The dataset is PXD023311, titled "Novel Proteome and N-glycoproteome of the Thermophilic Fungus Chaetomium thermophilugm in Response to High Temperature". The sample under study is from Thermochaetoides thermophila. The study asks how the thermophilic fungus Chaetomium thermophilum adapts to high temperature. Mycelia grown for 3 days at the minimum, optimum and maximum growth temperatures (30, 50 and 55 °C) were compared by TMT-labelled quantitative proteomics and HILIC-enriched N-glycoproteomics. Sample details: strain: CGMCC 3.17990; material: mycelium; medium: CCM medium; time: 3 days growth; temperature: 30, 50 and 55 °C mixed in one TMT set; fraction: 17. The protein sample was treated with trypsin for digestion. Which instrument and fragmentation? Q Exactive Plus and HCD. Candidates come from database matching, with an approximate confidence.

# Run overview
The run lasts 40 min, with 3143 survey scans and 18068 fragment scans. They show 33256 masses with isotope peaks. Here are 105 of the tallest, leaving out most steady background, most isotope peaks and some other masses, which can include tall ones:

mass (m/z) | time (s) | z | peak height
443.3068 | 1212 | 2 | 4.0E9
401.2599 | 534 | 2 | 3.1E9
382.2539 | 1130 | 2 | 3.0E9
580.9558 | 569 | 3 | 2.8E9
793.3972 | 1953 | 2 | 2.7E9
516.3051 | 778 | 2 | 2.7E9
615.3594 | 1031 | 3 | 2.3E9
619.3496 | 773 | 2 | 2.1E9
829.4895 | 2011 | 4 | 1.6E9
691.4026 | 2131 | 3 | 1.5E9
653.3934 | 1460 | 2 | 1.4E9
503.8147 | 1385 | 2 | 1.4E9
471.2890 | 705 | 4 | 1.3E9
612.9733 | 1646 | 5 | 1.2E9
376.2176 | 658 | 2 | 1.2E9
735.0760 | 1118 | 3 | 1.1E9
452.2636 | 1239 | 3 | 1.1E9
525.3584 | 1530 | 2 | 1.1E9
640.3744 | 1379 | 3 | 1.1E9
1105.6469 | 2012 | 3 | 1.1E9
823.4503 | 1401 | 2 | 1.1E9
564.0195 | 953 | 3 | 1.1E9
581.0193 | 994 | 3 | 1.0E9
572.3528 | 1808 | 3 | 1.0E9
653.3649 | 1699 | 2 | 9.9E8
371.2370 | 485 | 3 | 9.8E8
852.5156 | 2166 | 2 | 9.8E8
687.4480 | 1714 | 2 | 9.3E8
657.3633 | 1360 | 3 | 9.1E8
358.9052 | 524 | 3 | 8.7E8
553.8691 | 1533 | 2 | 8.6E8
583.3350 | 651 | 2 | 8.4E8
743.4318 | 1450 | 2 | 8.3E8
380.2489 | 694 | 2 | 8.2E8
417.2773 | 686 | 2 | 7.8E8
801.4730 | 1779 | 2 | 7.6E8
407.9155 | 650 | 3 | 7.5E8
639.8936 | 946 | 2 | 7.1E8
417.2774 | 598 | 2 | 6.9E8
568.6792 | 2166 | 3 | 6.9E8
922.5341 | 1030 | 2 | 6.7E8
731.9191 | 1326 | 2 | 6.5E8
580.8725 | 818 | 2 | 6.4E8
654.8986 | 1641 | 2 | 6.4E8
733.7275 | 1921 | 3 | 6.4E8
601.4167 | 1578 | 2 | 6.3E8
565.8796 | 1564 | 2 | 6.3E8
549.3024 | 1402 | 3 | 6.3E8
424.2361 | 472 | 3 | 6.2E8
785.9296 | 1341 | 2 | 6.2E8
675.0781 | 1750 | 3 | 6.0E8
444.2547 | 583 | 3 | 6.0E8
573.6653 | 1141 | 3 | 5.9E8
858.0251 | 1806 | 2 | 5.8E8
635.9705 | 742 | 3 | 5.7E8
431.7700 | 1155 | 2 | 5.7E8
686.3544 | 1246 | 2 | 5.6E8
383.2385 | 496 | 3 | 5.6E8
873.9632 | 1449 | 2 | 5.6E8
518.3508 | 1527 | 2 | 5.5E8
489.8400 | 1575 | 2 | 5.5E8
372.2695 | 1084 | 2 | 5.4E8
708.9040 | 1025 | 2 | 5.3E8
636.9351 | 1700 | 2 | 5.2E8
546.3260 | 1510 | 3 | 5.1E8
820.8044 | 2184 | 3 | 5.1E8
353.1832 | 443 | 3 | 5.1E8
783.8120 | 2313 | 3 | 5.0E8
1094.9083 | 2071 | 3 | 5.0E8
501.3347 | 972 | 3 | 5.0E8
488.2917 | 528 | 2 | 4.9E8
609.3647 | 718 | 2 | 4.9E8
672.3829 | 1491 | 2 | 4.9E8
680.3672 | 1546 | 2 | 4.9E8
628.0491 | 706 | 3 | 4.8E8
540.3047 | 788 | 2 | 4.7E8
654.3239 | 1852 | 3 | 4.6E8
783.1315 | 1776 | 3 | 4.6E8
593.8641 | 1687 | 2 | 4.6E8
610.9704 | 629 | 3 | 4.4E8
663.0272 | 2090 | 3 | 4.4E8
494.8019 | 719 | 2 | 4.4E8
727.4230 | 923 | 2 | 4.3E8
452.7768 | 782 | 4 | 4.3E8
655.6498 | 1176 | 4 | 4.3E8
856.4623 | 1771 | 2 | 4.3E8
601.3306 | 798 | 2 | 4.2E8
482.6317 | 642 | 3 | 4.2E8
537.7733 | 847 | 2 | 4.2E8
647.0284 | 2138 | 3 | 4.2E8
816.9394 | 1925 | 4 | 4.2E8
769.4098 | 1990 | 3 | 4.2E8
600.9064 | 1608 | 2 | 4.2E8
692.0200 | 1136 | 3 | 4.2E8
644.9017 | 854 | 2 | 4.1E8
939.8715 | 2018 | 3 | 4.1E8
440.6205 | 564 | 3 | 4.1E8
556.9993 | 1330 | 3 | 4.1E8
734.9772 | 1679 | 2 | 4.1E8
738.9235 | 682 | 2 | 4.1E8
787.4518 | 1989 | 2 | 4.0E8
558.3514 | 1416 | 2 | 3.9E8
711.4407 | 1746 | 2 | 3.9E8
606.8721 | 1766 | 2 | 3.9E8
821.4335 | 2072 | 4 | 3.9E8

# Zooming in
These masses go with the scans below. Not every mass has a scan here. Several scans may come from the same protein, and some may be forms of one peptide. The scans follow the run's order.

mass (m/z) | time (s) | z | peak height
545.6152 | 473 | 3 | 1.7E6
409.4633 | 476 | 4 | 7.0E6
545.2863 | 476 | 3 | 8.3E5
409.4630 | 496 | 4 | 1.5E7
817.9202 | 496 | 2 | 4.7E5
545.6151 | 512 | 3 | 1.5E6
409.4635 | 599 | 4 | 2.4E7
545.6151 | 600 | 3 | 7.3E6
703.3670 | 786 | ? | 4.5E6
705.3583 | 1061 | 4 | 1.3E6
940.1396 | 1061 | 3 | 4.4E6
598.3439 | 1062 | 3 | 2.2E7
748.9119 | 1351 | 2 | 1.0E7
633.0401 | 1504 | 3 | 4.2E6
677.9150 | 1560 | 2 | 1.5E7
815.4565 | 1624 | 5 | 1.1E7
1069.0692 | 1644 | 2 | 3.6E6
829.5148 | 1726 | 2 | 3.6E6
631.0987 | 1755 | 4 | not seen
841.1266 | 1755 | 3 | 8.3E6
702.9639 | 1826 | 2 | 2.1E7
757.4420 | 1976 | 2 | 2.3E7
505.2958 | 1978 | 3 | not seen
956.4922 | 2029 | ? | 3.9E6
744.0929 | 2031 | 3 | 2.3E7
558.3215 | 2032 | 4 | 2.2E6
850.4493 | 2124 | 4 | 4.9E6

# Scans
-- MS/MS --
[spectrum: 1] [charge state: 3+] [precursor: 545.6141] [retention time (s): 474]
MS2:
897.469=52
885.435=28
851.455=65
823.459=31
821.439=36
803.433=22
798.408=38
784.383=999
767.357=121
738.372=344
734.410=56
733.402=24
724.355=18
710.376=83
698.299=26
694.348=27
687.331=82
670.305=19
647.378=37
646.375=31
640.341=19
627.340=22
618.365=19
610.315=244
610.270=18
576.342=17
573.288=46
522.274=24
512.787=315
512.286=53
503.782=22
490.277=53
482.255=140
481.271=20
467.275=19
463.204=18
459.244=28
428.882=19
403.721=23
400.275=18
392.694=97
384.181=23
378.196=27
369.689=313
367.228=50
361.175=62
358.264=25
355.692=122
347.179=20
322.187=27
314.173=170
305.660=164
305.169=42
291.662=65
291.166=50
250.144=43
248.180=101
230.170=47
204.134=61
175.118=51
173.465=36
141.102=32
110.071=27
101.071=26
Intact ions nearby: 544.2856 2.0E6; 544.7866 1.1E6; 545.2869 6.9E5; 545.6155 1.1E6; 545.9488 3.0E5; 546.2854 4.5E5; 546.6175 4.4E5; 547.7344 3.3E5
Peptide call: [TMT6plex]-HN[Deamidated]QQIPNNHFR
Est. probability: 75%
Alternative assignments: [TMT6plex]-HNQ[Deamidated]QIPNNHFR, 20%
The doubt is over which residue is modified.
Protein: 60S ribosomal protein L13 (CTHT_0045000, G0S992, Chaetomium thermophilum)
Labelled peaks, taking the likeliest candidate:
175.12	y1
322.19	y2
459.24	y3
573.29	y4
687.33	y5
784.38	y6
392.69	y6²⁺
897.47	y7
367.23	b1
482.26	b2
610.32	b3
305.66	b3²⁺
738.37	b4
369.69	b4²⁺
851.46	b5
670.31	y5-NH3
767.36	y6-NH3
384.18	y6-NH3²⁺
361.18	b4-NH3²⁺
710.38	a4
823.46	a5
463.20	int. PNNH
610.27	int. PNNHF
101.07	immonium Q
110.07	immonium H
230.17	cleaved tag

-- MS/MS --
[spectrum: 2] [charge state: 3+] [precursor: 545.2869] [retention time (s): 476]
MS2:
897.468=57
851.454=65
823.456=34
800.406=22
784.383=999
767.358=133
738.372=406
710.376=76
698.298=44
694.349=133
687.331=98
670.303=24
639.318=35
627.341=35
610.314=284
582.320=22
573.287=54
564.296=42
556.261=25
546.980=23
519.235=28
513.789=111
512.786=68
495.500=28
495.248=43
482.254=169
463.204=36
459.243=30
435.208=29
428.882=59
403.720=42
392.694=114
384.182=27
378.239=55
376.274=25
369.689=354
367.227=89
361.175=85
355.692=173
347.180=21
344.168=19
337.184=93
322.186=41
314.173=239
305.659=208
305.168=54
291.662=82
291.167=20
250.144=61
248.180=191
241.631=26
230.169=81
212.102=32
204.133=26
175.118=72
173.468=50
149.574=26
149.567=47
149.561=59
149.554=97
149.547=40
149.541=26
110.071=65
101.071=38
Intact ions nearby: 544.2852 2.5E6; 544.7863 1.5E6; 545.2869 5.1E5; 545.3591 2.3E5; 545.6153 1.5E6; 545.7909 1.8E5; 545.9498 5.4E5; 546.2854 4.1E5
Peptide call: [TMT6plex]-HNQQIPNNHFR
Est. probability: 99%
Protein: 60S ribosomal protein L13 (CTHT_0045000, G0S992, Chaetomium thermophilum)
Labelled peaks:
175.12	y1
322.19	y2
459.24	y3
573.29	y4
687.33	y5
344.17	y5²⁺
784.38	y6
392.69	y6²⁺
897.47	y7
367.23	b1
305.17	b3²⁺
556.26	y4-NH3
670.30	y5-NH3
767.36	y6-NH3
384.18	y6-NH3²⁺
463.20	int. PNNH
101.07	immonium Q
110.07	immonium H
230.17	cleaved tag

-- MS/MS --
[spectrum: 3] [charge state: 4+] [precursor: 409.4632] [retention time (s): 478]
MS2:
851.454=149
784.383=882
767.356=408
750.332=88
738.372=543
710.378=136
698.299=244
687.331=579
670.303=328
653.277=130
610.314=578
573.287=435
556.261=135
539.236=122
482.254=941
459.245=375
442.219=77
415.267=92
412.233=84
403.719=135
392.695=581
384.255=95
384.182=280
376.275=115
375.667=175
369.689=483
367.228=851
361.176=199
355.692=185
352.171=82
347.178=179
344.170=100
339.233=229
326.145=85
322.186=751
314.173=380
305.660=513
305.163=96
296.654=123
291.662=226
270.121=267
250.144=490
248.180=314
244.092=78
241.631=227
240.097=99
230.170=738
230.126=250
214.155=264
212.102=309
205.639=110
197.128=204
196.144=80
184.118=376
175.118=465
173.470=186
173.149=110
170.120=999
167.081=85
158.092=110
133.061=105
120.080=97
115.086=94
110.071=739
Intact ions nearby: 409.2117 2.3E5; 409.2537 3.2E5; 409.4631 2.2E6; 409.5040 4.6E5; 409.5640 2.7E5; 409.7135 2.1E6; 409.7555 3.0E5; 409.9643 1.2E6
Against scan 2, the neutral mass is about 0.98 Da heavier. Shared peaks include that scan's y1, y2, y3, y4, y5, y5²⁺, y6 and y6²⁺. Shifted by that mass, divided by the ion's charge: that scan's b3²⁺ to 305.66.
Peptide call: [TMT6plex]-HN[Deamidated]QQIPNNHFR
Est. probability: 99%
Protein: 60S ribosomal protein L13 (CTHT_0045000, G0S992, Chaetomium thermophilum)
Labelled peaks:
175.12	y1
322.19	y2
459.25	y3
230.13	y3²⁺
573.29	y4
687.33	y5
344.17	y5²⁺
784.38	y6
392.70	y6²⁺
367.23	b1
184.12	b1²⁺
482.25	b2
241.63	b2²⁺
610.31	b3
305.66	b3²⁺
738.37	b4
369.69	b4²⁺
851.45	b5
158.09	y1-NH3
305.16	y2-NH3
442.22	y3-NH3
556.26	y4-NH3
670.30	y5-NH3
767.36	y6-NH3
384.18	y6-NH3²⁺
296.65	b3-H2O²⁺
361.18	b4-NH3²⁺
339.23	a1
710.38	a4
212.10	int. PN
244.09	int. N[Deamidated]Q
326.15	int. PNN
110.07	immonium H
120.08	immonium F
230.17	cleaved tag

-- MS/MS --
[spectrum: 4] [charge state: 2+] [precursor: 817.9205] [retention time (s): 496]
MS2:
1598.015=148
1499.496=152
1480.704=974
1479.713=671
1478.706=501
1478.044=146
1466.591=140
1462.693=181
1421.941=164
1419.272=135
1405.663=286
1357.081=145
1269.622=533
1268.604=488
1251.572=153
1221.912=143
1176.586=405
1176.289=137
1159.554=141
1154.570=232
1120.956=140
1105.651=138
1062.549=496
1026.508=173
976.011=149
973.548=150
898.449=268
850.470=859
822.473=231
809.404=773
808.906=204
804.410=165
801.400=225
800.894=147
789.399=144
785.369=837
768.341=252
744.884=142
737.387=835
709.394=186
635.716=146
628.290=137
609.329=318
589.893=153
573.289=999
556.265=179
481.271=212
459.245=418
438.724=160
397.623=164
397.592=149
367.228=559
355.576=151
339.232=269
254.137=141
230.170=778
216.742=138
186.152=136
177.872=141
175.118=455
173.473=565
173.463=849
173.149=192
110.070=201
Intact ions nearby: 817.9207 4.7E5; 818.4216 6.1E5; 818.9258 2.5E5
Same neutral mass as scan 3, in a different charge state and at about the same time. A modification may sit on another residue here, which would move the fragments between the two sites. The peaks in common include that scan's b1, y1, y3 and y4.
Peptide call: [TMT6plex]-HNQQIPN[Deamidated]NHFR
Est. probability: 95%
Protein: 60S ribosomal protein L13 (CTHT_0045000, G0S992, Chaetomium thermophilum)
Labelled peaks:
175.12	y1
459.25	y3
573.29	y4
785.37	y6
898.45	y7
1026.51	y8
1154.57	y9
1268.60	y10
367.23	b1
481.27	b2
609.33	b3
737.39	b4
850.47	b5
1062.55	b7
1176.59	b8
556.27	y4-NH3
768.34	y6-NH3
1251.57	y10-NH3
339.23	a1
709.39	a4
822.47	a5
808.91	precursor-H2O²⁺
809.40	precursor-NH3²⁺
110.07	immonium H
230.17	cleaved tag

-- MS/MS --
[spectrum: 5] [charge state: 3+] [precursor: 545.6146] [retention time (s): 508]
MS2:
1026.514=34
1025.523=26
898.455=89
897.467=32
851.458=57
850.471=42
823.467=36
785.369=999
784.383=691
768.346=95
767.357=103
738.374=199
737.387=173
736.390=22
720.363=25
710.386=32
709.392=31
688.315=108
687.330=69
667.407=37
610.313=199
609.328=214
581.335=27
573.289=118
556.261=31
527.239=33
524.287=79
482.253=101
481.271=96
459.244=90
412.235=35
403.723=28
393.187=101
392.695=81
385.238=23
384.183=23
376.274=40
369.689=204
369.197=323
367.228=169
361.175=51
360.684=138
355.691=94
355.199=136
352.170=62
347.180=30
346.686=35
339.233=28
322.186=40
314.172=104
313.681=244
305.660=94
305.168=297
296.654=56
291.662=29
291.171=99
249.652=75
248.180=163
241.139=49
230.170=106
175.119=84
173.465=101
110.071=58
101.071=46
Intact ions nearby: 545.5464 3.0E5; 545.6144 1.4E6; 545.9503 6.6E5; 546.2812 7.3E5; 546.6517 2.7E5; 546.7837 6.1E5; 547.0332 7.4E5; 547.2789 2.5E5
Same neutral mass as scan 3, in a different charge state and at about the same time. A modification may sit on another residue here, which would move the fragments between the two sites. Recurring here: scan 3's b1, y1, y2, y3 and y4.
Peptide call: [TMT6plex]-HNQQIPN[Deamidated]NHFR
Est. probability: 80%
Alternative assignments: [TMT6plex]-HNQ[Deamidated]QIPNNHFR, 10%; [TMT6plex]-HNQQ[Deamidated]IPNNHFR, 5%
The doubt is over which residue is modified.
Protein: 60S ribosomal protein L13 (CTHT_0045000, G0S992, Chaetomium thermophilum)
Labelled peaks, taking the likeliest candidate:
175.12	y1
322.19	y2
459.24	y3
573.29	y4
688.32	y5
785.37	y6
393.19	y6²⁺
898.46	y7
1026.51	y8
367.23	b1
481.27	b2
241.14	b2²⁺
609.33	b3
305.17	b3²⁺
737.39	b4
369.20	b4²⁺
850.47	b5
556.26	y4-NH3
768.35	y6-NH3
296.65	b3-NH3²⁺
720.36	b4-NH3
360.68	b4-NH3²⁺
339.23	a1
581.34	a3
709.39	a4
101.07	immonium Q
110.07	immonium H
230.17	cleaved tag

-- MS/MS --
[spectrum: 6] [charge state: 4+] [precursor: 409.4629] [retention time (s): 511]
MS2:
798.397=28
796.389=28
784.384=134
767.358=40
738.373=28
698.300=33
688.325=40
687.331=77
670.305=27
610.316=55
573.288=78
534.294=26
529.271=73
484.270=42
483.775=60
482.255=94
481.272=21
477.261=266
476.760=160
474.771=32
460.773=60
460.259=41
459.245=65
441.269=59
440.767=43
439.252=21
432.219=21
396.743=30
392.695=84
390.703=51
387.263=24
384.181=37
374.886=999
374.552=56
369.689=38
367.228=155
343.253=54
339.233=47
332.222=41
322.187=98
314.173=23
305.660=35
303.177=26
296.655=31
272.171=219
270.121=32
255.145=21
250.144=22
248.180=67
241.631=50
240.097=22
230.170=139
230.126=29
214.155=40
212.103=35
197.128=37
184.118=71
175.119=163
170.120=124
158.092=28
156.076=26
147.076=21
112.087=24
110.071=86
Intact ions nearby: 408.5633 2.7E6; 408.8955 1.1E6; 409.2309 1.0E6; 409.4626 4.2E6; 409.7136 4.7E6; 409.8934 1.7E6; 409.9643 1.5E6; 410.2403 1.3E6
Same precursor as scan 3. Recurring here: that scan's y1, y2, y3, y3²⁺, y4, y5, y6 and y6²⁺.
Peptide call: [TMT6plex]-HN[Deamidated]QQIPNNHFR
Est. probability: 95%
Protein: 60S ribosomal protein L13 (CTHT_0045000, G0S992, Chaetomium thermophilum)
Labelled peaks:
175.12	y1
322.19	y2
459.25	y3
230.13	y3²⁺
573.29	y4
687.33	y5
784.38	y6
392.70	y6²⁺
367.23	b1
184.12	b1²⁺
482.26	b2
241.63	b2²⁺
610.32	b3
305.66	b3²⁺
738.37	b4
369.69	b4²⁺
158.09	y1-NH3
670.31	y5-NH3
767.36	y6-NH3
384.18	y6-NH3²⁺
296.66	b3-H2O²⁺
339.23	a1
110.07	immonium H
112.09	immonium R-NH3
230.17	cleaved tag

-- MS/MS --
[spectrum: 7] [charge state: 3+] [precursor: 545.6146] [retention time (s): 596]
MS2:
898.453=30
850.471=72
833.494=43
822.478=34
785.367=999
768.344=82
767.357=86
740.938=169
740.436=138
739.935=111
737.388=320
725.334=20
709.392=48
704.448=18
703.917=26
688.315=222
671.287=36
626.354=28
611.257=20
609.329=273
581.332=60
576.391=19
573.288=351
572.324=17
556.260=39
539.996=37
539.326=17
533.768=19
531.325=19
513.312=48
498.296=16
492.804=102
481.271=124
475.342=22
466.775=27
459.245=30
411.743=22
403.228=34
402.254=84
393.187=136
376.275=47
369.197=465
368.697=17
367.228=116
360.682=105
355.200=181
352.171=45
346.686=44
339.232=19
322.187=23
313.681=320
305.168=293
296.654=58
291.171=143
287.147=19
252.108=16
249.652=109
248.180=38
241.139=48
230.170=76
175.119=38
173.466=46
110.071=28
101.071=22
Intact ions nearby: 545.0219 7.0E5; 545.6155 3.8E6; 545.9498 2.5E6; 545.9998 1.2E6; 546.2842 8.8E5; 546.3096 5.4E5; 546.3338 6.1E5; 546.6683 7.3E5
The same neutral mass as scan 6, in a different charge state. A modification may sit on another residue here, which would move the fragments between the two sites. Shared peaks include scan 6's b1, y1, y2, y3 and y4.
Peptide call: [TMT6plex]-HNQQIPN[Deamidated]NHFR
Est. probability: 99%
Protein: 60S ribosomal protein L13 (CTHT_0045000, G0S992, Chaetomium thermophilum)
Labelled peaks:
175.12	y1
322.19	y2
459.25	y3
573.29	y4
287.15	y4²⁺
688.32	y5
785.37	y6
393.19	y6²⁺
898.45	y7
367.23	b1
481.27	b2
241.14	b2²⁺
609.33	b3
305.17	b3²⁺
737.39	b4
369.20	b4²⁺
850.47	b5
556.26	y4-NH3
671.29	y5-NH3
768.34	y6-NH3
296.65	b3-NH3²⁺
360.68	b4-NH3²⁺
339.23	a1
581.33	a3
709.39	a4
822.48	a5
252.11	int. NH
611.26	int. PN[Deamidated]NHF
101.07	immonium Q
110.07	immonium H
230.17	cleaved tag

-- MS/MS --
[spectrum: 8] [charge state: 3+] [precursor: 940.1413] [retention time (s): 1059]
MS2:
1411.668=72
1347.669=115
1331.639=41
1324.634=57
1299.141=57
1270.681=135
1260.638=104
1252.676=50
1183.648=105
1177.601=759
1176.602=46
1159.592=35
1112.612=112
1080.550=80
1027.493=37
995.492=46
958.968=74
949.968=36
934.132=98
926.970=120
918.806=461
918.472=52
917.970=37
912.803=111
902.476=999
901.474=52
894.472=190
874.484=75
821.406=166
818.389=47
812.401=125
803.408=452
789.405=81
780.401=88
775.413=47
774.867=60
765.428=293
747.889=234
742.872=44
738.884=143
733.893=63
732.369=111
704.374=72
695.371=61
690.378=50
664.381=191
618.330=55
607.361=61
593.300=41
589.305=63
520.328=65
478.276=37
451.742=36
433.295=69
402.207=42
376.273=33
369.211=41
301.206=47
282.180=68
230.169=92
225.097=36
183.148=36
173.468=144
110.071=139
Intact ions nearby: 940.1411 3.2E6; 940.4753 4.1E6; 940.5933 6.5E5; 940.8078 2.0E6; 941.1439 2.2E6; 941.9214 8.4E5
Peptide call: [TMT6plex]-ATSENAVPIASHSM[Oxidation]PWETGSSGK[TMT6plex]
Est. probability: 99%
Protein: Uncharacterized protein (CTHT_0012320, G0S147, Chaetomium thermophilum)
Labelled peaks:
376.27	y1
433.30	y2
520.33	y3
607.36	y4
664.38	y5
765.43	y6
894.47	y7
1080.55	y8
1177.60	y9
589.31	y9²⁺
1324.63	y10
1411.67	y11
774.87	y12²⁺
818.39	y13²⁺
958.97	y16²⁺
301.21	b1
618.33	b4
732.37	b5
803.41	b6
902.48	b7
1112.61	b9
1183.65	b10
1270.68	b11
704.37	b12²⁺
747.89	b13²⁺
821.41	b14²⁺
1027.49	b17²⁺
1159.59	y9-H2O
1260.64	y10-CH4SO
1347.67	y11-CH4SO
742.87	y12-CH4SO²⁺
926.97	y16-CH4SO²⁺
949.97	y16-H2O²⁺
1252.68	b11-H2O
695.37	b12-H2O²⁺
738.88	b13-H2O²⁺
812.40	b14-H2O²⁺
775.41	a6
874.48	a7
918.81	precursor-CH4SO³⁺
934.13	precursor-H2O³⁺
225.10	int. SH
282.18	int. PIA
369.21	int. PIAS
593.30	int. PIASHS
110.07	immonium H
230.17	cleaved tag

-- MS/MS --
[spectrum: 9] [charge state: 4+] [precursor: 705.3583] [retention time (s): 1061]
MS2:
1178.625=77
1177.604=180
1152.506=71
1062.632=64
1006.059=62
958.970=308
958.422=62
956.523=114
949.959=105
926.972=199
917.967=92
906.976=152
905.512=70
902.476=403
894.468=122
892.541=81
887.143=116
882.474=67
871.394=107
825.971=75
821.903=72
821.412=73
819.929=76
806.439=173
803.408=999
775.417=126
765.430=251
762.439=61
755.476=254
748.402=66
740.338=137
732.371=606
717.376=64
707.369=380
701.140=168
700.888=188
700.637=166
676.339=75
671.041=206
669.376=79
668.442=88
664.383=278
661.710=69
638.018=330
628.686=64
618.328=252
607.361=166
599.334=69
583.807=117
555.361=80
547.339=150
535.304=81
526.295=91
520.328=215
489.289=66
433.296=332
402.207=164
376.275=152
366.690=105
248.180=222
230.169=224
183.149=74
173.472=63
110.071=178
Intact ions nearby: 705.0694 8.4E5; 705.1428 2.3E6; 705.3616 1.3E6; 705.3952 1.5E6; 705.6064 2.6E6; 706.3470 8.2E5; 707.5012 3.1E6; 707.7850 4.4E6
The same neutral mass as scan 8, in a different charge state and at about the same time. Shared peaks include scan 8's y2, y3, y4, y5, y6, y7, y9 and y16²⁺.
Peptide call: [TMT6plex]-ATSENAVPIASHSM[Oxidation]PWETGSSGK[TMT6plex]
Est. probability: 99%
Protein: Uncharacterized protein (CTHT_0012320, G0S147, Chaetomium thermophilum)
Labelled peaks:
376.28	y1
433.30	y2
520.33	y3
607.36	y4
664.38	y5
765.43	y6
894.47	y7
1177.60	y9
958.97	y16²⁺
489.29	b3
618.33	b4
732.37	b5
803.41	b6
902.48	b7
821.41	b14²⁺
748.40	y6-NH3
926.97	y16-CH4SO²⁺
949.96	y16-H2O²⁺
775.42	a6
110.07	immonium H
230.17	cleaved tag

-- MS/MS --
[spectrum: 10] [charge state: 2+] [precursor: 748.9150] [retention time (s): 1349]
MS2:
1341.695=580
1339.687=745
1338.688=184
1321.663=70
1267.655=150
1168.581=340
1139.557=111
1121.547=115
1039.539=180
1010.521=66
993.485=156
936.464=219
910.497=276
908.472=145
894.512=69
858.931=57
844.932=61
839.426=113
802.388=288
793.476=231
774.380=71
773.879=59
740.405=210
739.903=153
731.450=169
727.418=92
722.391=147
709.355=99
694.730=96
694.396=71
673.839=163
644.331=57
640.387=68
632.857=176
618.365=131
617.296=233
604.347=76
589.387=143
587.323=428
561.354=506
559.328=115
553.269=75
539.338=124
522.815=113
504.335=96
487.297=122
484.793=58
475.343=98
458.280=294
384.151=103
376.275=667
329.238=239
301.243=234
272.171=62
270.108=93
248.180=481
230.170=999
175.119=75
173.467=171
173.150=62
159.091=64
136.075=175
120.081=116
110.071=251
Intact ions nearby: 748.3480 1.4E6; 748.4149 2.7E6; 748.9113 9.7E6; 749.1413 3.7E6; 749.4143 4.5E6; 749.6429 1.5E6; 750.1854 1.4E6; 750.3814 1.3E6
Peptide call: [TMT6plex]-VEEYWGQK[TMT6plex]
Est. probability: 90%
Protein: Sulfite reductase [NADPH] subunit beta (CTHT_0039450, G0S4A2, Chaetomium thermophilum)
Labelled peaks:
376.28	y1
504.34	y2
561.35	y3
910.50	y5
1039.54	y6
1168.58	y7
329.24	b1
458.28	b2
587.32	b3
936.46	b5
993.49	b6
1121.55	b7
301.24	a1
559.33	a3
908.47	a5
739.90	precursor-H2O²⁺
136.08	immonium Y
159.09	immonium W
230.17	cleaved tag
740.41	precursor-H2O²⁺ M+1

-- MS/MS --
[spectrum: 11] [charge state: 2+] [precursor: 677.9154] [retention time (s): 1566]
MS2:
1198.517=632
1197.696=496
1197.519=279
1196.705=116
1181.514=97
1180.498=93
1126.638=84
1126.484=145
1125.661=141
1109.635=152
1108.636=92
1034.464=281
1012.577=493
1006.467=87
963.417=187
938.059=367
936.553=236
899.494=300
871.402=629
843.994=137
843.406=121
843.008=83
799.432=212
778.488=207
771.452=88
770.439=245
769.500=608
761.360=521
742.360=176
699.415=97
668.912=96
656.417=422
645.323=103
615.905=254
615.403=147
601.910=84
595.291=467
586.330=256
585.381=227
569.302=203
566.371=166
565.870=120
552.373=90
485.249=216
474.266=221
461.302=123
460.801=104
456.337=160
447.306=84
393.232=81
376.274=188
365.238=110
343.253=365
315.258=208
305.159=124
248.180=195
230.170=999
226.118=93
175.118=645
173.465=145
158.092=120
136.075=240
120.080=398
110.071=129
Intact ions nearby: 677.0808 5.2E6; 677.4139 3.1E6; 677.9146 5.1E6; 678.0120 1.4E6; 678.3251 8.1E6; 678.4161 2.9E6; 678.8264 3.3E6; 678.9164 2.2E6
Peptide call: [TMT6plex]-LLEAIPQSVR
Est. probability: 99%
Protein: Sulfite reductase [NADPH] subunit beta (CTHT_0039450, G0S4A2, Chaetomium thermophilum)
Labelled peaks:
175.12	y1
586.33	y5
699.42	y6
899.49	y8
1012.58	y9
343.25	b1
456.34	b2
585.38	b3
656.42	b4
769.50	b5
158.09	y1-NH3
569.30	y5-NH3
315.26	a1
668.91	precursor-H2O²⁺
230.17	cleaved tag
Likely co-fragmented peptide: [TMT6plex]-YSDFEYFR/2 at m/z 678.33, with y3 485.25, b3 595.29, b4 742.36, y5 761.36, b5 871.40, y7 963.42, b6 1034.46

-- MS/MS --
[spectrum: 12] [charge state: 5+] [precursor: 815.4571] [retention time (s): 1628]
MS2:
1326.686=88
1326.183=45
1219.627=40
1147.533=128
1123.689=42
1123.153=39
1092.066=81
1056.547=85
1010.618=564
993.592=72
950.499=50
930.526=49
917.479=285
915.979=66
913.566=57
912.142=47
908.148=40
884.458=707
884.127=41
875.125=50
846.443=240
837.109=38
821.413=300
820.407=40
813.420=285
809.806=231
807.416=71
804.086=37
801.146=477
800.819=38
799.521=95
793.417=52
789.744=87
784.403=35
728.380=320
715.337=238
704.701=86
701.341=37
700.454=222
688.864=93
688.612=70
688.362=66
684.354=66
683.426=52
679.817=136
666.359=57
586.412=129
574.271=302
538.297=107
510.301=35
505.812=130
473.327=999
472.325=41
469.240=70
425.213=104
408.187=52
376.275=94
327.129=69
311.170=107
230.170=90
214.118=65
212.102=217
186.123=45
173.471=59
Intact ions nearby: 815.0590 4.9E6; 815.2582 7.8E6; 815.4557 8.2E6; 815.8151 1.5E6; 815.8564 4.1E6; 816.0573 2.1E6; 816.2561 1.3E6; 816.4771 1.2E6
Peptide call: [TMT6plex]-YQYHPGGDPNAPLK[TMT6plex]DAPSAVNVVVIPNVNLPK[TMT6plex] at M+2
Est. probability: 95%
Protein: Uncharacterized protein (CTHT_0012320, G0S147, Chaetomium thermophilum)
Labelled peaks:
376.28	y1
473.33	y2
586.41	y3
700.45	y4
799.52	y5
913.57	y6
1010.62	y7
505.81	y7²⁺
684.35	b3
821.41	b4
1147.53	b8
574.27	b8²⁺
679.82	b10²⁺
715.34	b11²⁺
820.41	b13²⁺
666.36	b14³⁺
1056.55	b15²⁺
704.70	b15³⁺
1092.07	b16²⁺
728.38	b16³⁺
789.74	b18³⁺
1219.63	b19²⁺
813.42	b19³⁺
846.44	b20³⁺
1326.18	b21²⁺
884.46	b21³⁺
917.48	b22³⁺
950.50	b23³⁺
683.43	y4-NH3
993.59	y7-NH3
793.42	a4
186.12	int. VN-CO
212.10	int. PN
214.12	int. VN
311.17	int. PNV
327.13	int. DPN
425.21	int. PNVN
469.24	int. PSAVN
538.30	int. PNVNL
230.17	cleaved tag
1326.69	b21²⁺ M+1

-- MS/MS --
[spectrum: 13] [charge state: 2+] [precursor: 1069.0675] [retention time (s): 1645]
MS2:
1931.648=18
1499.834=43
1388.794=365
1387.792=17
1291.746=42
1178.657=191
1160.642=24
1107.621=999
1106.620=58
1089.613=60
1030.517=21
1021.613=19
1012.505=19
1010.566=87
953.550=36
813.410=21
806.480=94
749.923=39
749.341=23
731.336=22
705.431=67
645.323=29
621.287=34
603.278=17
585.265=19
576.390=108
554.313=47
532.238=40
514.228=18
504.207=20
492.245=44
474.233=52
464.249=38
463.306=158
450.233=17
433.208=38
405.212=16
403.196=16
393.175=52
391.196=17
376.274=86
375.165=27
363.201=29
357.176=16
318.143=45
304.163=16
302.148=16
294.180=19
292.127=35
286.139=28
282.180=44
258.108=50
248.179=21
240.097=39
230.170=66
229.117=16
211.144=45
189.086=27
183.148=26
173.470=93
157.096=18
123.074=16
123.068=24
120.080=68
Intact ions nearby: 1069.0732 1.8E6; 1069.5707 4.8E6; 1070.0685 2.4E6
Peptide call: TSFGVEQPLAPGFTEISK[TMT6plex]
Est. probability: 99%
Protein: 60S ribosomal protein L13 (CTHT_0045000, G0S992, Chaetomium thermophilum)
Labelled peaks:
376.27	y1
463.31	y2
576.39	y3
705.43	y4
806.48	y5
953.55	y6
1010.57	y7
1107.62	y8
1178.66	y9
1291.75	y10
1388.79	y11
189.09	b2
393.18	b4
492.25	b5
621.29	b6
749.34	b7
1030.52	b10
1089.61	y8-H2O
1160.64	y9-H2O
1499.83	y12-NH3
749.92	y12-H2O²⁺
318.14	b3-H2O
375.17	b4-H2O
474.23	b5-H2O
603.28	b6-H2O
731.34	b7-H2O
1012.51	b10-H2O
464.25	a5
157.10	int. GV
183.15	int. PL-CO
211.14	int. PL
229.12	int. VE
240.10	int. EQ-H2O
258.11	int. EQ
282.18	int. PLA
286.14	int. GVE
292.13	int. SFG
302.15	int. PGF
304.16	int. FGV
357.18	int. VEQ
391.20	int. SFGV
403.20	int. PGFT
433.21	int. FGVE
532.24	int. PGFTE
645.32	int. PGFTEI
120.08	immonium F
230.17	cleaved tag

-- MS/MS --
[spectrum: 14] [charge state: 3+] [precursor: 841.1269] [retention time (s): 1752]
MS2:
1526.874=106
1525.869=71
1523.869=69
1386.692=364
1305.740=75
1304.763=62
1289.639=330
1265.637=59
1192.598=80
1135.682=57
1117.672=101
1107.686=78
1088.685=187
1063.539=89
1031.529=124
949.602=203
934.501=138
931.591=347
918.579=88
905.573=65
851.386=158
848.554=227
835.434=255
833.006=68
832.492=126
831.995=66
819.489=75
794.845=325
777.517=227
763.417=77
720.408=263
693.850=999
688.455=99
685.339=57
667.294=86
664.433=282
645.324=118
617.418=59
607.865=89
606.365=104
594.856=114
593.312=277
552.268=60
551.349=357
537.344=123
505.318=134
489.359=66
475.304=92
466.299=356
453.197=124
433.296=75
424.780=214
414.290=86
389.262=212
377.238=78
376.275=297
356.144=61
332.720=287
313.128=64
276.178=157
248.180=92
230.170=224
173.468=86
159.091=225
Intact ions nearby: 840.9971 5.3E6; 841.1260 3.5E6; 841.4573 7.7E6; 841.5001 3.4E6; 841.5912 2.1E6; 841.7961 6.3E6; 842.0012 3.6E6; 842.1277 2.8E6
Peptide call: [TMT6plex]-IAHLLATWPPEEVDNTEK[TMT6plex]
Est. probability: 99%
Protein: Uracil catabolism protein (CTHT_0027580, G0S764, Chaetomium thermophilum)
Labelled peaks:
376.28	y1
505.32	y2
606.37	y3
720.41	y4
835.43	y5
934.50	y6
1063.54	y7
1192.60	y8
1289.64	y9
645.32	y9²⁺
1386.69	y10
693.85	y10²⁺
414.29	b2
551.35	b3
276.18	b3²⁺
664.43	b4
332.72	b4²⁺
777.52	b5
389.26	b5²⁺
848.55	b6
424.78	b6²⁺
949.60	b7
475.30	b7²⁺
1135.68	b8
685.34	y10-NH3²⁺
931.59	b7-H2O
466.30	b7-H2O²⁺
1117.67	b8-H2O
607.87	b9-H2O²⁺
1107.69	a8
356.14	int. PEE
453.20	int. PPEE
552.27	int. PPEEV
667.29	int. PPEEVD
159.09	immonium W
230.17	cleaved tag

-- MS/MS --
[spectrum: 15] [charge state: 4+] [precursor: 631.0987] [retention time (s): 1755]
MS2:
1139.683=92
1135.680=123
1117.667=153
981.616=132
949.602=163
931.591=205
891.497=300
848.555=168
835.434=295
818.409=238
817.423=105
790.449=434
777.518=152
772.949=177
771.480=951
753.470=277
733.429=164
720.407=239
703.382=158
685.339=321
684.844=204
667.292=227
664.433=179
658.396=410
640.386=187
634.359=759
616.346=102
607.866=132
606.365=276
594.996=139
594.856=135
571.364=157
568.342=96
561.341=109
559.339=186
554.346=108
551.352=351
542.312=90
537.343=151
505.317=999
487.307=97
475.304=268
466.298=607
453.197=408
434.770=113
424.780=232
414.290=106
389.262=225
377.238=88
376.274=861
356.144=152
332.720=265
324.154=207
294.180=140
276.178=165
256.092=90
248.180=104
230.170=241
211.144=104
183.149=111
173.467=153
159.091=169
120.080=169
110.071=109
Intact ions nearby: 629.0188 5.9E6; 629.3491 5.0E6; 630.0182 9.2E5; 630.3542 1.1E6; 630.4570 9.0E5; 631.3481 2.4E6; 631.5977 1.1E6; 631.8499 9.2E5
The same neutral mass as scan 14, at another charge and at about the same time. The peaks in common include that scan's b7, b7²⁺, b8, y1, y2, y3, y4 and y5.
Peptide call: [TMT6plex]-IAHLLATWPPEEVDNTEK[TMT6plex]
Est. probability: 99%
Protein: Uracil catabolism protein (CTHT_0027580, G0S764, Chaetomium thermophilum)
Labelled peaks:
376.27	y1
505.32	y2
606.37	y3
720.41	y4
835.43	y5
414.29	b2
551.35	b3
276.18	b3²⁺
664.43	b4
332.72	b4²⁺
777.52	b5
389.26	b5²⁺
848.56	b6
424.78	b6²⁺
949.60	b7
475.30	b7²⁺
1135.68	b8
568.34	b8²⁺
487.31	y2-H2O
703.38	y4-NH3
817.42	y5-H2O
818.41	y5-NH3
684.84	y10-H2O²⁺
685.34	y10-NH3²⁺
931.59	b7-H2O
466.30	b7-H2O²⁺
1117.67	b8-H2O
559.34	b8-H2O²⁺
607.87	b9-H2O²⁺
324.15	int. PPE
356.14	int. PEE
453.20	int. PPEE
667.29	int. PPEEVD
110.07	immonium H
159.09	immonium W
230.17	cleaved tag

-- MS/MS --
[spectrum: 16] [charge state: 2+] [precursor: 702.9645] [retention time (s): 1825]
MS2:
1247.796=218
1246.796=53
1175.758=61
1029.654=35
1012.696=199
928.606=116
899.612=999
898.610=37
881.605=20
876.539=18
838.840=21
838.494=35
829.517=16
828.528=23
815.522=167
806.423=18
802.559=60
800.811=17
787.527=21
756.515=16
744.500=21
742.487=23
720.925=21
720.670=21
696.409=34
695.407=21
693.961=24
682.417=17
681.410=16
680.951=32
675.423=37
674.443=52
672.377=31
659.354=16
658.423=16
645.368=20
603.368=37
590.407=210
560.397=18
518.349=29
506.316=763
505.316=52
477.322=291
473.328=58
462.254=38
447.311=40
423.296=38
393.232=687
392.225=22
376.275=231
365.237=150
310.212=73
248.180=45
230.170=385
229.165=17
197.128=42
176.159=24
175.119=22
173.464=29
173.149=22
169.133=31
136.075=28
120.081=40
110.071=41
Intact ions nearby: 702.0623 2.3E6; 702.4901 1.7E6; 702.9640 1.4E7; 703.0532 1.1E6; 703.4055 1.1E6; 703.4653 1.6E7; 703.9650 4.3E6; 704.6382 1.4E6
Peptide call: [TMT6plex]-YLPVLITK[TMT6plex]
Est. probability: 99%
Protein: Sulfite reductase [NADPH] subunit beta (CTHT_0039450, G0S4A2, Chaetomium thermophilum)
Labelled peaks:
376.28	y1
477.32	y2
590.41	y3
802.56	y5
899.61	y6
1012.70	y7
393.23	b1
506.32	b2
603.37	b3
815.52	b5
928.61	b6
1029.65	b7
881.61	y6-H2O
365.24	a1
787.53	a5
693.96	precursor-H2O²⁺
169.13	int. PV-CO
197.13	int. PV
310.21	int. LPV
423.30	int. LPVL
136.08	immonium Y
230.17	cleaved tag

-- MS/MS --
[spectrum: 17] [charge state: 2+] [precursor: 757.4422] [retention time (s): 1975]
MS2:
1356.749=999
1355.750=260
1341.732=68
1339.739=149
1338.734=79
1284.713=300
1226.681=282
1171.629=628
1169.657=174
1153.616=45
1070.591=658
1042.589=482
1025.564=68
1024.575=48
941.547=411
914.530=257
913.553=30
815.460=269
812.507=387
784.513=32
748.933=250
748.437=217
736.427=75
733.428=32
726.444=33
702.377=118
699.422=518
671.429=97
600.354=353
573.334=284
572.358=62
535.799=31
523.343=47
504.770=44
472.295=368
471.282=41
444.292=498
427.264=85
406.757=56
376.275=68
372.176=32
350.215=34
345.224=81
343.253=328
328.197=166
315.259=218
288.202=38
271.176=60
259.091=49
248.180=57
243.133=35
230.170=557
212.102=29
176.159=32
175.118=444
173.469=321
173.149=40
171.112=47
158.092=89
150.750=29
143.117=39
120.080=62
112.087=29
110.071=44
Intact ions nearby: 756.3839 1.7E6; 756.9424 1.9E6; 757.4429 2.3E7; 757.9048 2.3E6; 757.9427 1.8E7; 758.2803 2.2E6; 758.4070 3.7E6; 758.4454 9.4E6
Peptide call: [TMT6plex]-LEQVIEEVGLR
Est. probability: 99%
Protein: Sulfite reductase [NADPH] subunit beta (CTHT_0039450, G0S4A2, Chaetomium thermophilum)
Labelled peaks:
175.12	y1
288.20	y2
345.22	y3
444.29	y4
573.33	y5
702.38	y6
815.46	y7
914.53	y8
1042.59	y9
1171.63	y10
343.25	b1
472.30	b2
600.35	b3
699.42	b4
812.51	b5
941.55	b6
1070.59	b7
1169.66	b8
1226.68	b9
158.09	y1-NH3
271.18	y2-NH3
328.20	y3-NH3
427.26	y4-NH3
1024.58	y9-H2O
1025.56	y9-NH3
1153.62	y10-H2O
315.26	a1
572.36	a3
671.43	a4
784.51	a5
913.55	a6
748.44	precursor-H2O²⁺
748.93	precursor-NH3²⁺
143.12	int. GL-CO
171.11	int. GL
243.13	int. IE
259.09	int. EE
372.18	int. IEE
112.09	immonium R-NH3
230.17	cleaved tag

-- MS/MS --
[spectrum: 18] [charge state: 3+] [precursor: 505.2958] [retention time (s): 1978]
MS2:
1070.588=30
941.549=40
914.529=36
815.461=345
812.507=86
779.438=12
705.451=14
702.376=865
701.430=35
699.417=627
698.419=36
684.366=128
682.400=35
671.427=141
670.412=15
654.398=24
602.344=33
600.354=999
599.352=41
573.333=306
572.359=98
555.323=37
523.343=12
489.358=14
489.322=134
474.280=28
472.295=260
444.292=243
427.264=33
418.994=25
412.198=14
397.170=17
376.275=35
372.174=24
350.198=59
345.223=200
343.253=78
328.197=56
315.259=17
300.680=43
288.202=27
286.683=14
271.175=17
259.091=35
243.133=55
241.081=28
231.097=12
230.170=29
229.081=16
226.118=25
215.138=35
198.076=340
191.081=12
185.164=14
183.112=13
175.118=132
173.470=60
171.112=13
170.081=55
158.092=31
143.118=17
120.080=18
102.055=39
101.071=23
The same neutral mass as scan 17, in a different charge state and at about the same time. The peaks in common include scan 17's y1, y2, y3, y4, y5, y6, y7 and y8.
Peptide call: [TMT6plex]-LEQVIEEVGLR
Est. probability: 99%
Protein: Sulfite reductase [NADPH] subunit beta (CTHT_0039450, G0S4A2, Chaetomium thermophilum)
Labelled peaks:
175.12	y1
288.20	y2
345.22	y3
444.29	y4
573.33	y5
702.38	y6
815.46	y7
914.53	y8
343.25	b1
472.30	b2
600.35	b3
699.42	b4
812.51	b5
941.55	b6
1070.59	b7
158.09	y1-NH3
271.18	y2-NH3
328.20	y3-NH3
427.26	y4-NH3
555.32	y5-H2O
684.37	y6-H2O
682.40	b4-NH3
315.26	a1
572.36	a3
671.43	a4
143.12	int. GL-CO
171.11	int. GL
215.14	int. IE-CO
231.10	int. EE-CO
241.08	int. EE-H2O
243.13	int. IE
259.09	int. EE
372.17	int. IEE
101.07	immonium Q
102.06	immonium E
230.17	cleaved tag

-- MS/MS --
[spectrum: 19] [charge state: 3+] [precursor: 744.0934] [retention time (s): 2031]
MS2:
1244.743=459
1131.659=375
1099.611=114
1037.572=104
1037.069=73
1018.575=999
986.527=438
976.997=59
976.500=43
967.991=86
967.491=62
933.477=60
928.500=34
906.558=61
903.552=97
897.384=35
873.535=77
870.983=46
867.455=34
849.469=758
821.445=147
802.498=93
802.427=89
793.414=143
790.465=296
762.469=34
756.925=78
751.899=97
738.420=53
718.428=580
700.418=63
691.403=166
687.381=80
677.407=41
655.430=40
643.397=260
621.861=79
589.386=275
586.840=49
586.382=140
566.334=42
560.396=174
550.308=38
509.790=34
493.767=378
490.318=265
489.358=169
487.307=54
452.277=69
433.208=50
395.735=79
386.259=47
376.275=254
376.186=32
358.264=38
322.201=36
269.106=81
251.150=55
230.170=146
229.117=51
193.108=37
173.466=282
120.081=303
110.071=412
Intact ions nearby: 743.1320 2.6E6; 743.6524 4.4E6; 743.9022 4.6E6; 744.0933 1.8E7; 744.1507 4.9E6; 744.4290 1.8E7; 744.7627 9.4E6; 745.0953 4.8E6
Peptide call: [TMT6plex]-GVTVGFLDILHMEVNK[TMT6plex]
Est. probability: 99%
Protein: Uracil catabolism protein (CTHT_0027580, G0S764, Chaetomium thermophilum)
Labelled peaks:
376.28	y1
490.32	y2
589.39	y3
718.43	y4
849.47	y5
986.53	y6
493.77	y6²⁺
1099.61	y7
550.31	y7²⁺
386.26	b2
487.31	b3
643.40	b5
790.47	b6
903.55	b7
1018.58	b8
1131.66	b9
1244.74	b10
691.40	b11²⁺
756.93	b12²⁺
821.45	b13²⁺
870.98	b14²⁺
700.42	y4-H2O
358.26	a2
762.47	a6
738.42	precursor-NH3³⁺
229.12	int. LD
251.15	int. LH
269.11	int. HM
376.19	int. FLD
433.21	int. GFLD
110.07	immonium H
120.08	immonium F
230.17	cleaved tag

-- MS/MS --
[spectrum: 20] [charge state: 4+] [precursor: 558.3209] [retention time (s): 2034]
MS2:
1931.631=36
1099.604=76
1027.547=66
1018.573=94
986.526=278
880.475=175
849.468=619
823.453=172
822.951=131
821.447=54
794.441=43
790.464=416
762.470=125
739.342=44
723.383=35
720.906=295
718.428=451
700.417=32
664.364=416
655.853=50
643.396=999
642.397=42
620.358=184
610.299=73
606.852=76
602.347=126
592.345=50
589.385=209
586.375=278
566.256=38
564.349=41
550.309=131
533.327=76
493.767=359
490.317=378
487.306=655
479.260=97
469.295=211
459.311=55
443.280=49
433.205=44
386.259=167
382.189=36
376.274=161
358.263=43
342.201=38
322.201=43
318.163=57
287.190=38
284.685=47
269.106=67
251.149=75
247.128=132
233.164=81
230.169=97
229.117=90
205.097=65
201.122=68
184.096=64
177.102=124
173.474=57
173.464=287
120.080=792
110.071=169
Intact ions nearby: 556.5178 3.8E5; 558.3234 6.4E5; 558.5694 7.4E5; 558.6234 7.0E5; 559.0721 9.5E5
Same neutral mass as scan 19, at another charge and at about the same time. The peaks in common include that scan's y2, y3, y4, y5, y6, y6²⁺, y7 and y7²⁺.
Peptide call: [TMT6plex]-GVTVGFLDILHMEVNK[TMT6plex]
Est. probability: 99%
Protein: Uracil catabolism protein (CTHT_0027580, G0S764, Chaetomium thermophilum)
Labelled peaks:
376.27	y1
490.32	y2
589.39	y3
718.43	y4
849.47	y5
986.53	y6
493.77	y6²⁺
1099.60	y7
550.31	y7²⁺
606.85	y8²⁺
664.36	y9²⁺
720.91	y10²⁺
794.44	y11²⁺
822.95	y12²⁺
287.19	b1
386.26	b2
487.31	b3
586.38	b4
643.40	b5
790.46	b6
1018.57	b8
821.45	b13²⁺
700.42	y4-H2O
655.85	y9-NH3²⁺
469.30	b3-H2O
358.26	a2
459.31	a3
762.47	a6
177.10	int. GF-CO
201.12	int. VT
205.10	int. GF
229.12	int. LD
251.15	int. LH
269.11	int. HM
342.20	int. LDI
382.19	int. LHM
433.21	int. GFLD
479.26	int. DILH
110.07	immonium H
120.08	immonium F
230.17	cleaved tag
823.45	y12²⁺ M+1

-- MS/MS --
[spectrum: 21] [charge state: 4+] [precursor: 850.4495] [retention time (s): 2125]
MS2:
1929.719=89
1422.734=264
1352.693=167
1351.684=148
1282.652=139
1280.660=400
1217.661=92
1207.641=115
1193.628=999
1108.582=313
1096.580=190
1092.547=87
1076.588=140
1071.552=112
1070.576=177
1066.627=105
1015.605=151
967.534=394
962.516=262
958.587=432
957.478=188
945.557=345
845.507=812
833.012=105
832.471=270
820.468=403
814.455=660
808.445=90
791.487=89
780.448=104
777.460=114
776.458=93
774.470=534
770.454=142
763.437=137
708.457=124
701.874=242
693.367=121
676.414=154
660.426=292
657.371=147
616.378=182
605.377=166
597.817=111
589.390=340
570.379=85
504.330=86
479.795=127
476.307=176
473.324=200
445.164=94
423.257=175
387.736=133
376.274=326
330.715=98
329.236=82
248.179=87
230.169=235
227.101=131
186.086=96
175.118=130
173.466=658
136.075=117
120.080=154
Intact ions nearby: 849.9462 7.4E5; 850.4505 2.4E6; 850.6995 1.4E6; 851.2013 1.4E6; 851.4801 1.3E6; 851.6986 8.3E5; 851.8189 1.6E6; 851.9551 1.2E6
Peptide call: [TMT6plex]-VFIANALGSDNAGVSDTIAASPEFGFGSLLAR at M+2
Est. probability: 98%
Protein: Sulfite reductase [NADPH] subunit beta (CTHT_0039450, G0S4A2, Chaetomium thermophilum)
Labelled peaks:
175.12	y1
616.38	y6
763.44	y7
820.47	y8
967.53	y9
1096.58	y10
1193.63	y11
1280.66	y12
1351.68	y13
1422.73	y14
329.24	b1
476.31	b2
589.39	b3
660.43	b4
774.47	b5
845.51	b6
958.59	b7
1015.61	b8
1217.66	b10
186.09	int. AN
227.10	int. PE
120.08	immonium F
230.17	cleaved tag
1352.69	y13 M+1

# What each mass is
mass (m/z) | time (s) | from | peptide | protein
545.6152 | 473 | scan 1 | [TMT6plex]-HN[Deamidated]QQIPNNHFR (site uncertain) | 60S ribosomal protein L13 (G0S992)
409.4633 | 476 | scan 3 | [TMT6plex]-HN[Deamidated]QQIPNNHFR | 60S ribosomal protein L13 (G0S992)
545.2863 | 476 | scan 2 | [TMT6plex]-HNQQIPNNHFR | 60S ribosomal protein L13 (G0S992)
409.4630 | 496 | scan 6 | [TMT6plex]-HN[Deamidated]QQIPNNHFR | 60S ribosomal protein L13 (G0S992)
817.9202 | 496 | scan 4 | [TMT6plex]-HNQQIPN[Deamidated]NHFR | 60S ribosomal protein L13 (G0S992)
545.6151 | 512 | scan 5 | [TMT6plex]-HNQQIPN[Deamidated]NHFR (site uncertain) | 60S ribosomal protein L13 (G0S992)
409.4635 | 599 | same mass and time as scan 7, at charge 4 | [TMT6plex]-HNQQIPN[Deamidated]NHFR | 60S ribosomal protein L13 (G0S992)
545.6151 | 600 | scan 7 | [TMT6plex]-HNQQIPN[Deamidated]NHFR | 60S ribosomal protein L13 (G0S992)
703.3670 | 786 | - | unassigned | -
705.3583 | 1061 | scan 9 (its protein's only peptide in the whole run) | [TMT6plex]-ATSENAVPIASHSM[Oxidation]PWETGSSGK[TMT6plex] | Uncharacterized protein (G0S147) (rests on one peptide)
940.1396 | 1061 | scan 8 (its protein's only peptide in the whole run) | [TMT6plex]-ATSENAVPIASHSM[Oxidation]PWETGSSGK[TMT6plex] | Uncharacterized protein (G0S147) (rests on one peptide)
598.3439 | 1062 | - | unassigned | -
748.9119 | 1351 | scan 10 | [TMT6plex]-VEEYWGQK[TMT6plex] | Sulfite reductase [NADPH] subunit beta (G0S4A2)
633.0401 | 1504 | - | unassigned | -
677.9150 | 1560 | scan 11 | [TMT6plex]-LLEAIPQSVR | Sulfite reductase [NADPH] subunit beta (G0S4A2)
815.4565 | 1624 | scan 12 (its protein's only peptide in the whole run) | [TMT6plex]-YQYHPGGDPNAPLK[TMT6plex]DAPSAVNVVVIPNVNLPK[TMT6plex] at M+2 | Uncharacterized protein (G0S147) (rests on one peptide)
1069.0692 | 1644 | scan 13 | TSFGVEQPLAPGFTEISK[TMT6plex] | 60S ribosomal protein L13 (G0S992)
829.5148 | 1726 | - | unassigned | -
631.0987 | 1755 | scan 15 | [TMT6plex]-IAHLLATWPPEEVDNTEK[TMT6plex] | Uracil catabolism protein (G0S764)
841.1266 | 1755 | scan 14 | [TMT6plex]-IAHLLATWPPEEVDNTEK[TMT6plex] | Uracil catabolism protein (G0S764)
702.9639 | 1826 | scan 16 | [TMT6plex]-YLPVLITK[TMT6plex] | Sulfite reductase [NADPH] subunit beta (G0S4A2)
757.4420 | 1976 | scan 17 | [TMT6plex]-LEQVIEEVGLR | Sulfite reductase [NADPH] subunit beta (G0S4A2)
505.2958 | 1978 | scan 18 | [TMT6plex]-LEQVIEEVGLR | Sulfite reductase [NADPH] subunit beta (G0S4A2)
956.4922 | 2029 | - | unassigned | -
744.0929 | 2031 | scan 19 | [TMT6plex]-GVTVGFLDILHMEVNK[TMT6plex] | Uracil catabolism protein (G0S764)
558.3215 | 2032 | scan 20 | [TMT6plex]-GVTVGFLDILHMEVNK[TMT6plex] | Uracil catabolism protein (G0S764)
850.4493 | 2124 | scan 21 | [TMT6plex]-VFIANALGSDNAGVSDTIAASPEFGFGSLLAR at M+2 | Sulfite reductase [NADPH] subunit beta (G0S4A2)

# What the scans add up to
- Scans 1, 2, 3, 4, 5, 6, 7 and 13: 2 peptides of 60S ribosomal protein L13 (CTHT_0045000, G0S992, Chaetomium thermophilum). These scans cover residues 5-15 and 153-170 of its 213 residues.
- Scans 8, 9 and 12: 2 peptides of Uncharacterized protein (CTHT_0012320, G0S147, Chaetomium thermophilum). These scans cover residues 59-113 of its 127 residues.
- Scans 10, 11, 16, 17, 18 and 21: 5 peptides of Sulfite reductase [NADPH] subunit beta (CTHT_0039450, G0S4A2, Chaetomium thermophilum). These scans cover residues 367-376, 482-513, 1276-1283 and 1404-1422 of its 1532 residues.
- Scans 14, 15, 19 and 20: 2 peptides of Uracil catabolism protein (CTHT_0027580, G0S764, Chaetomium thermophilum). These scans cover residues 164-181 and 482-497 of its 547 residues.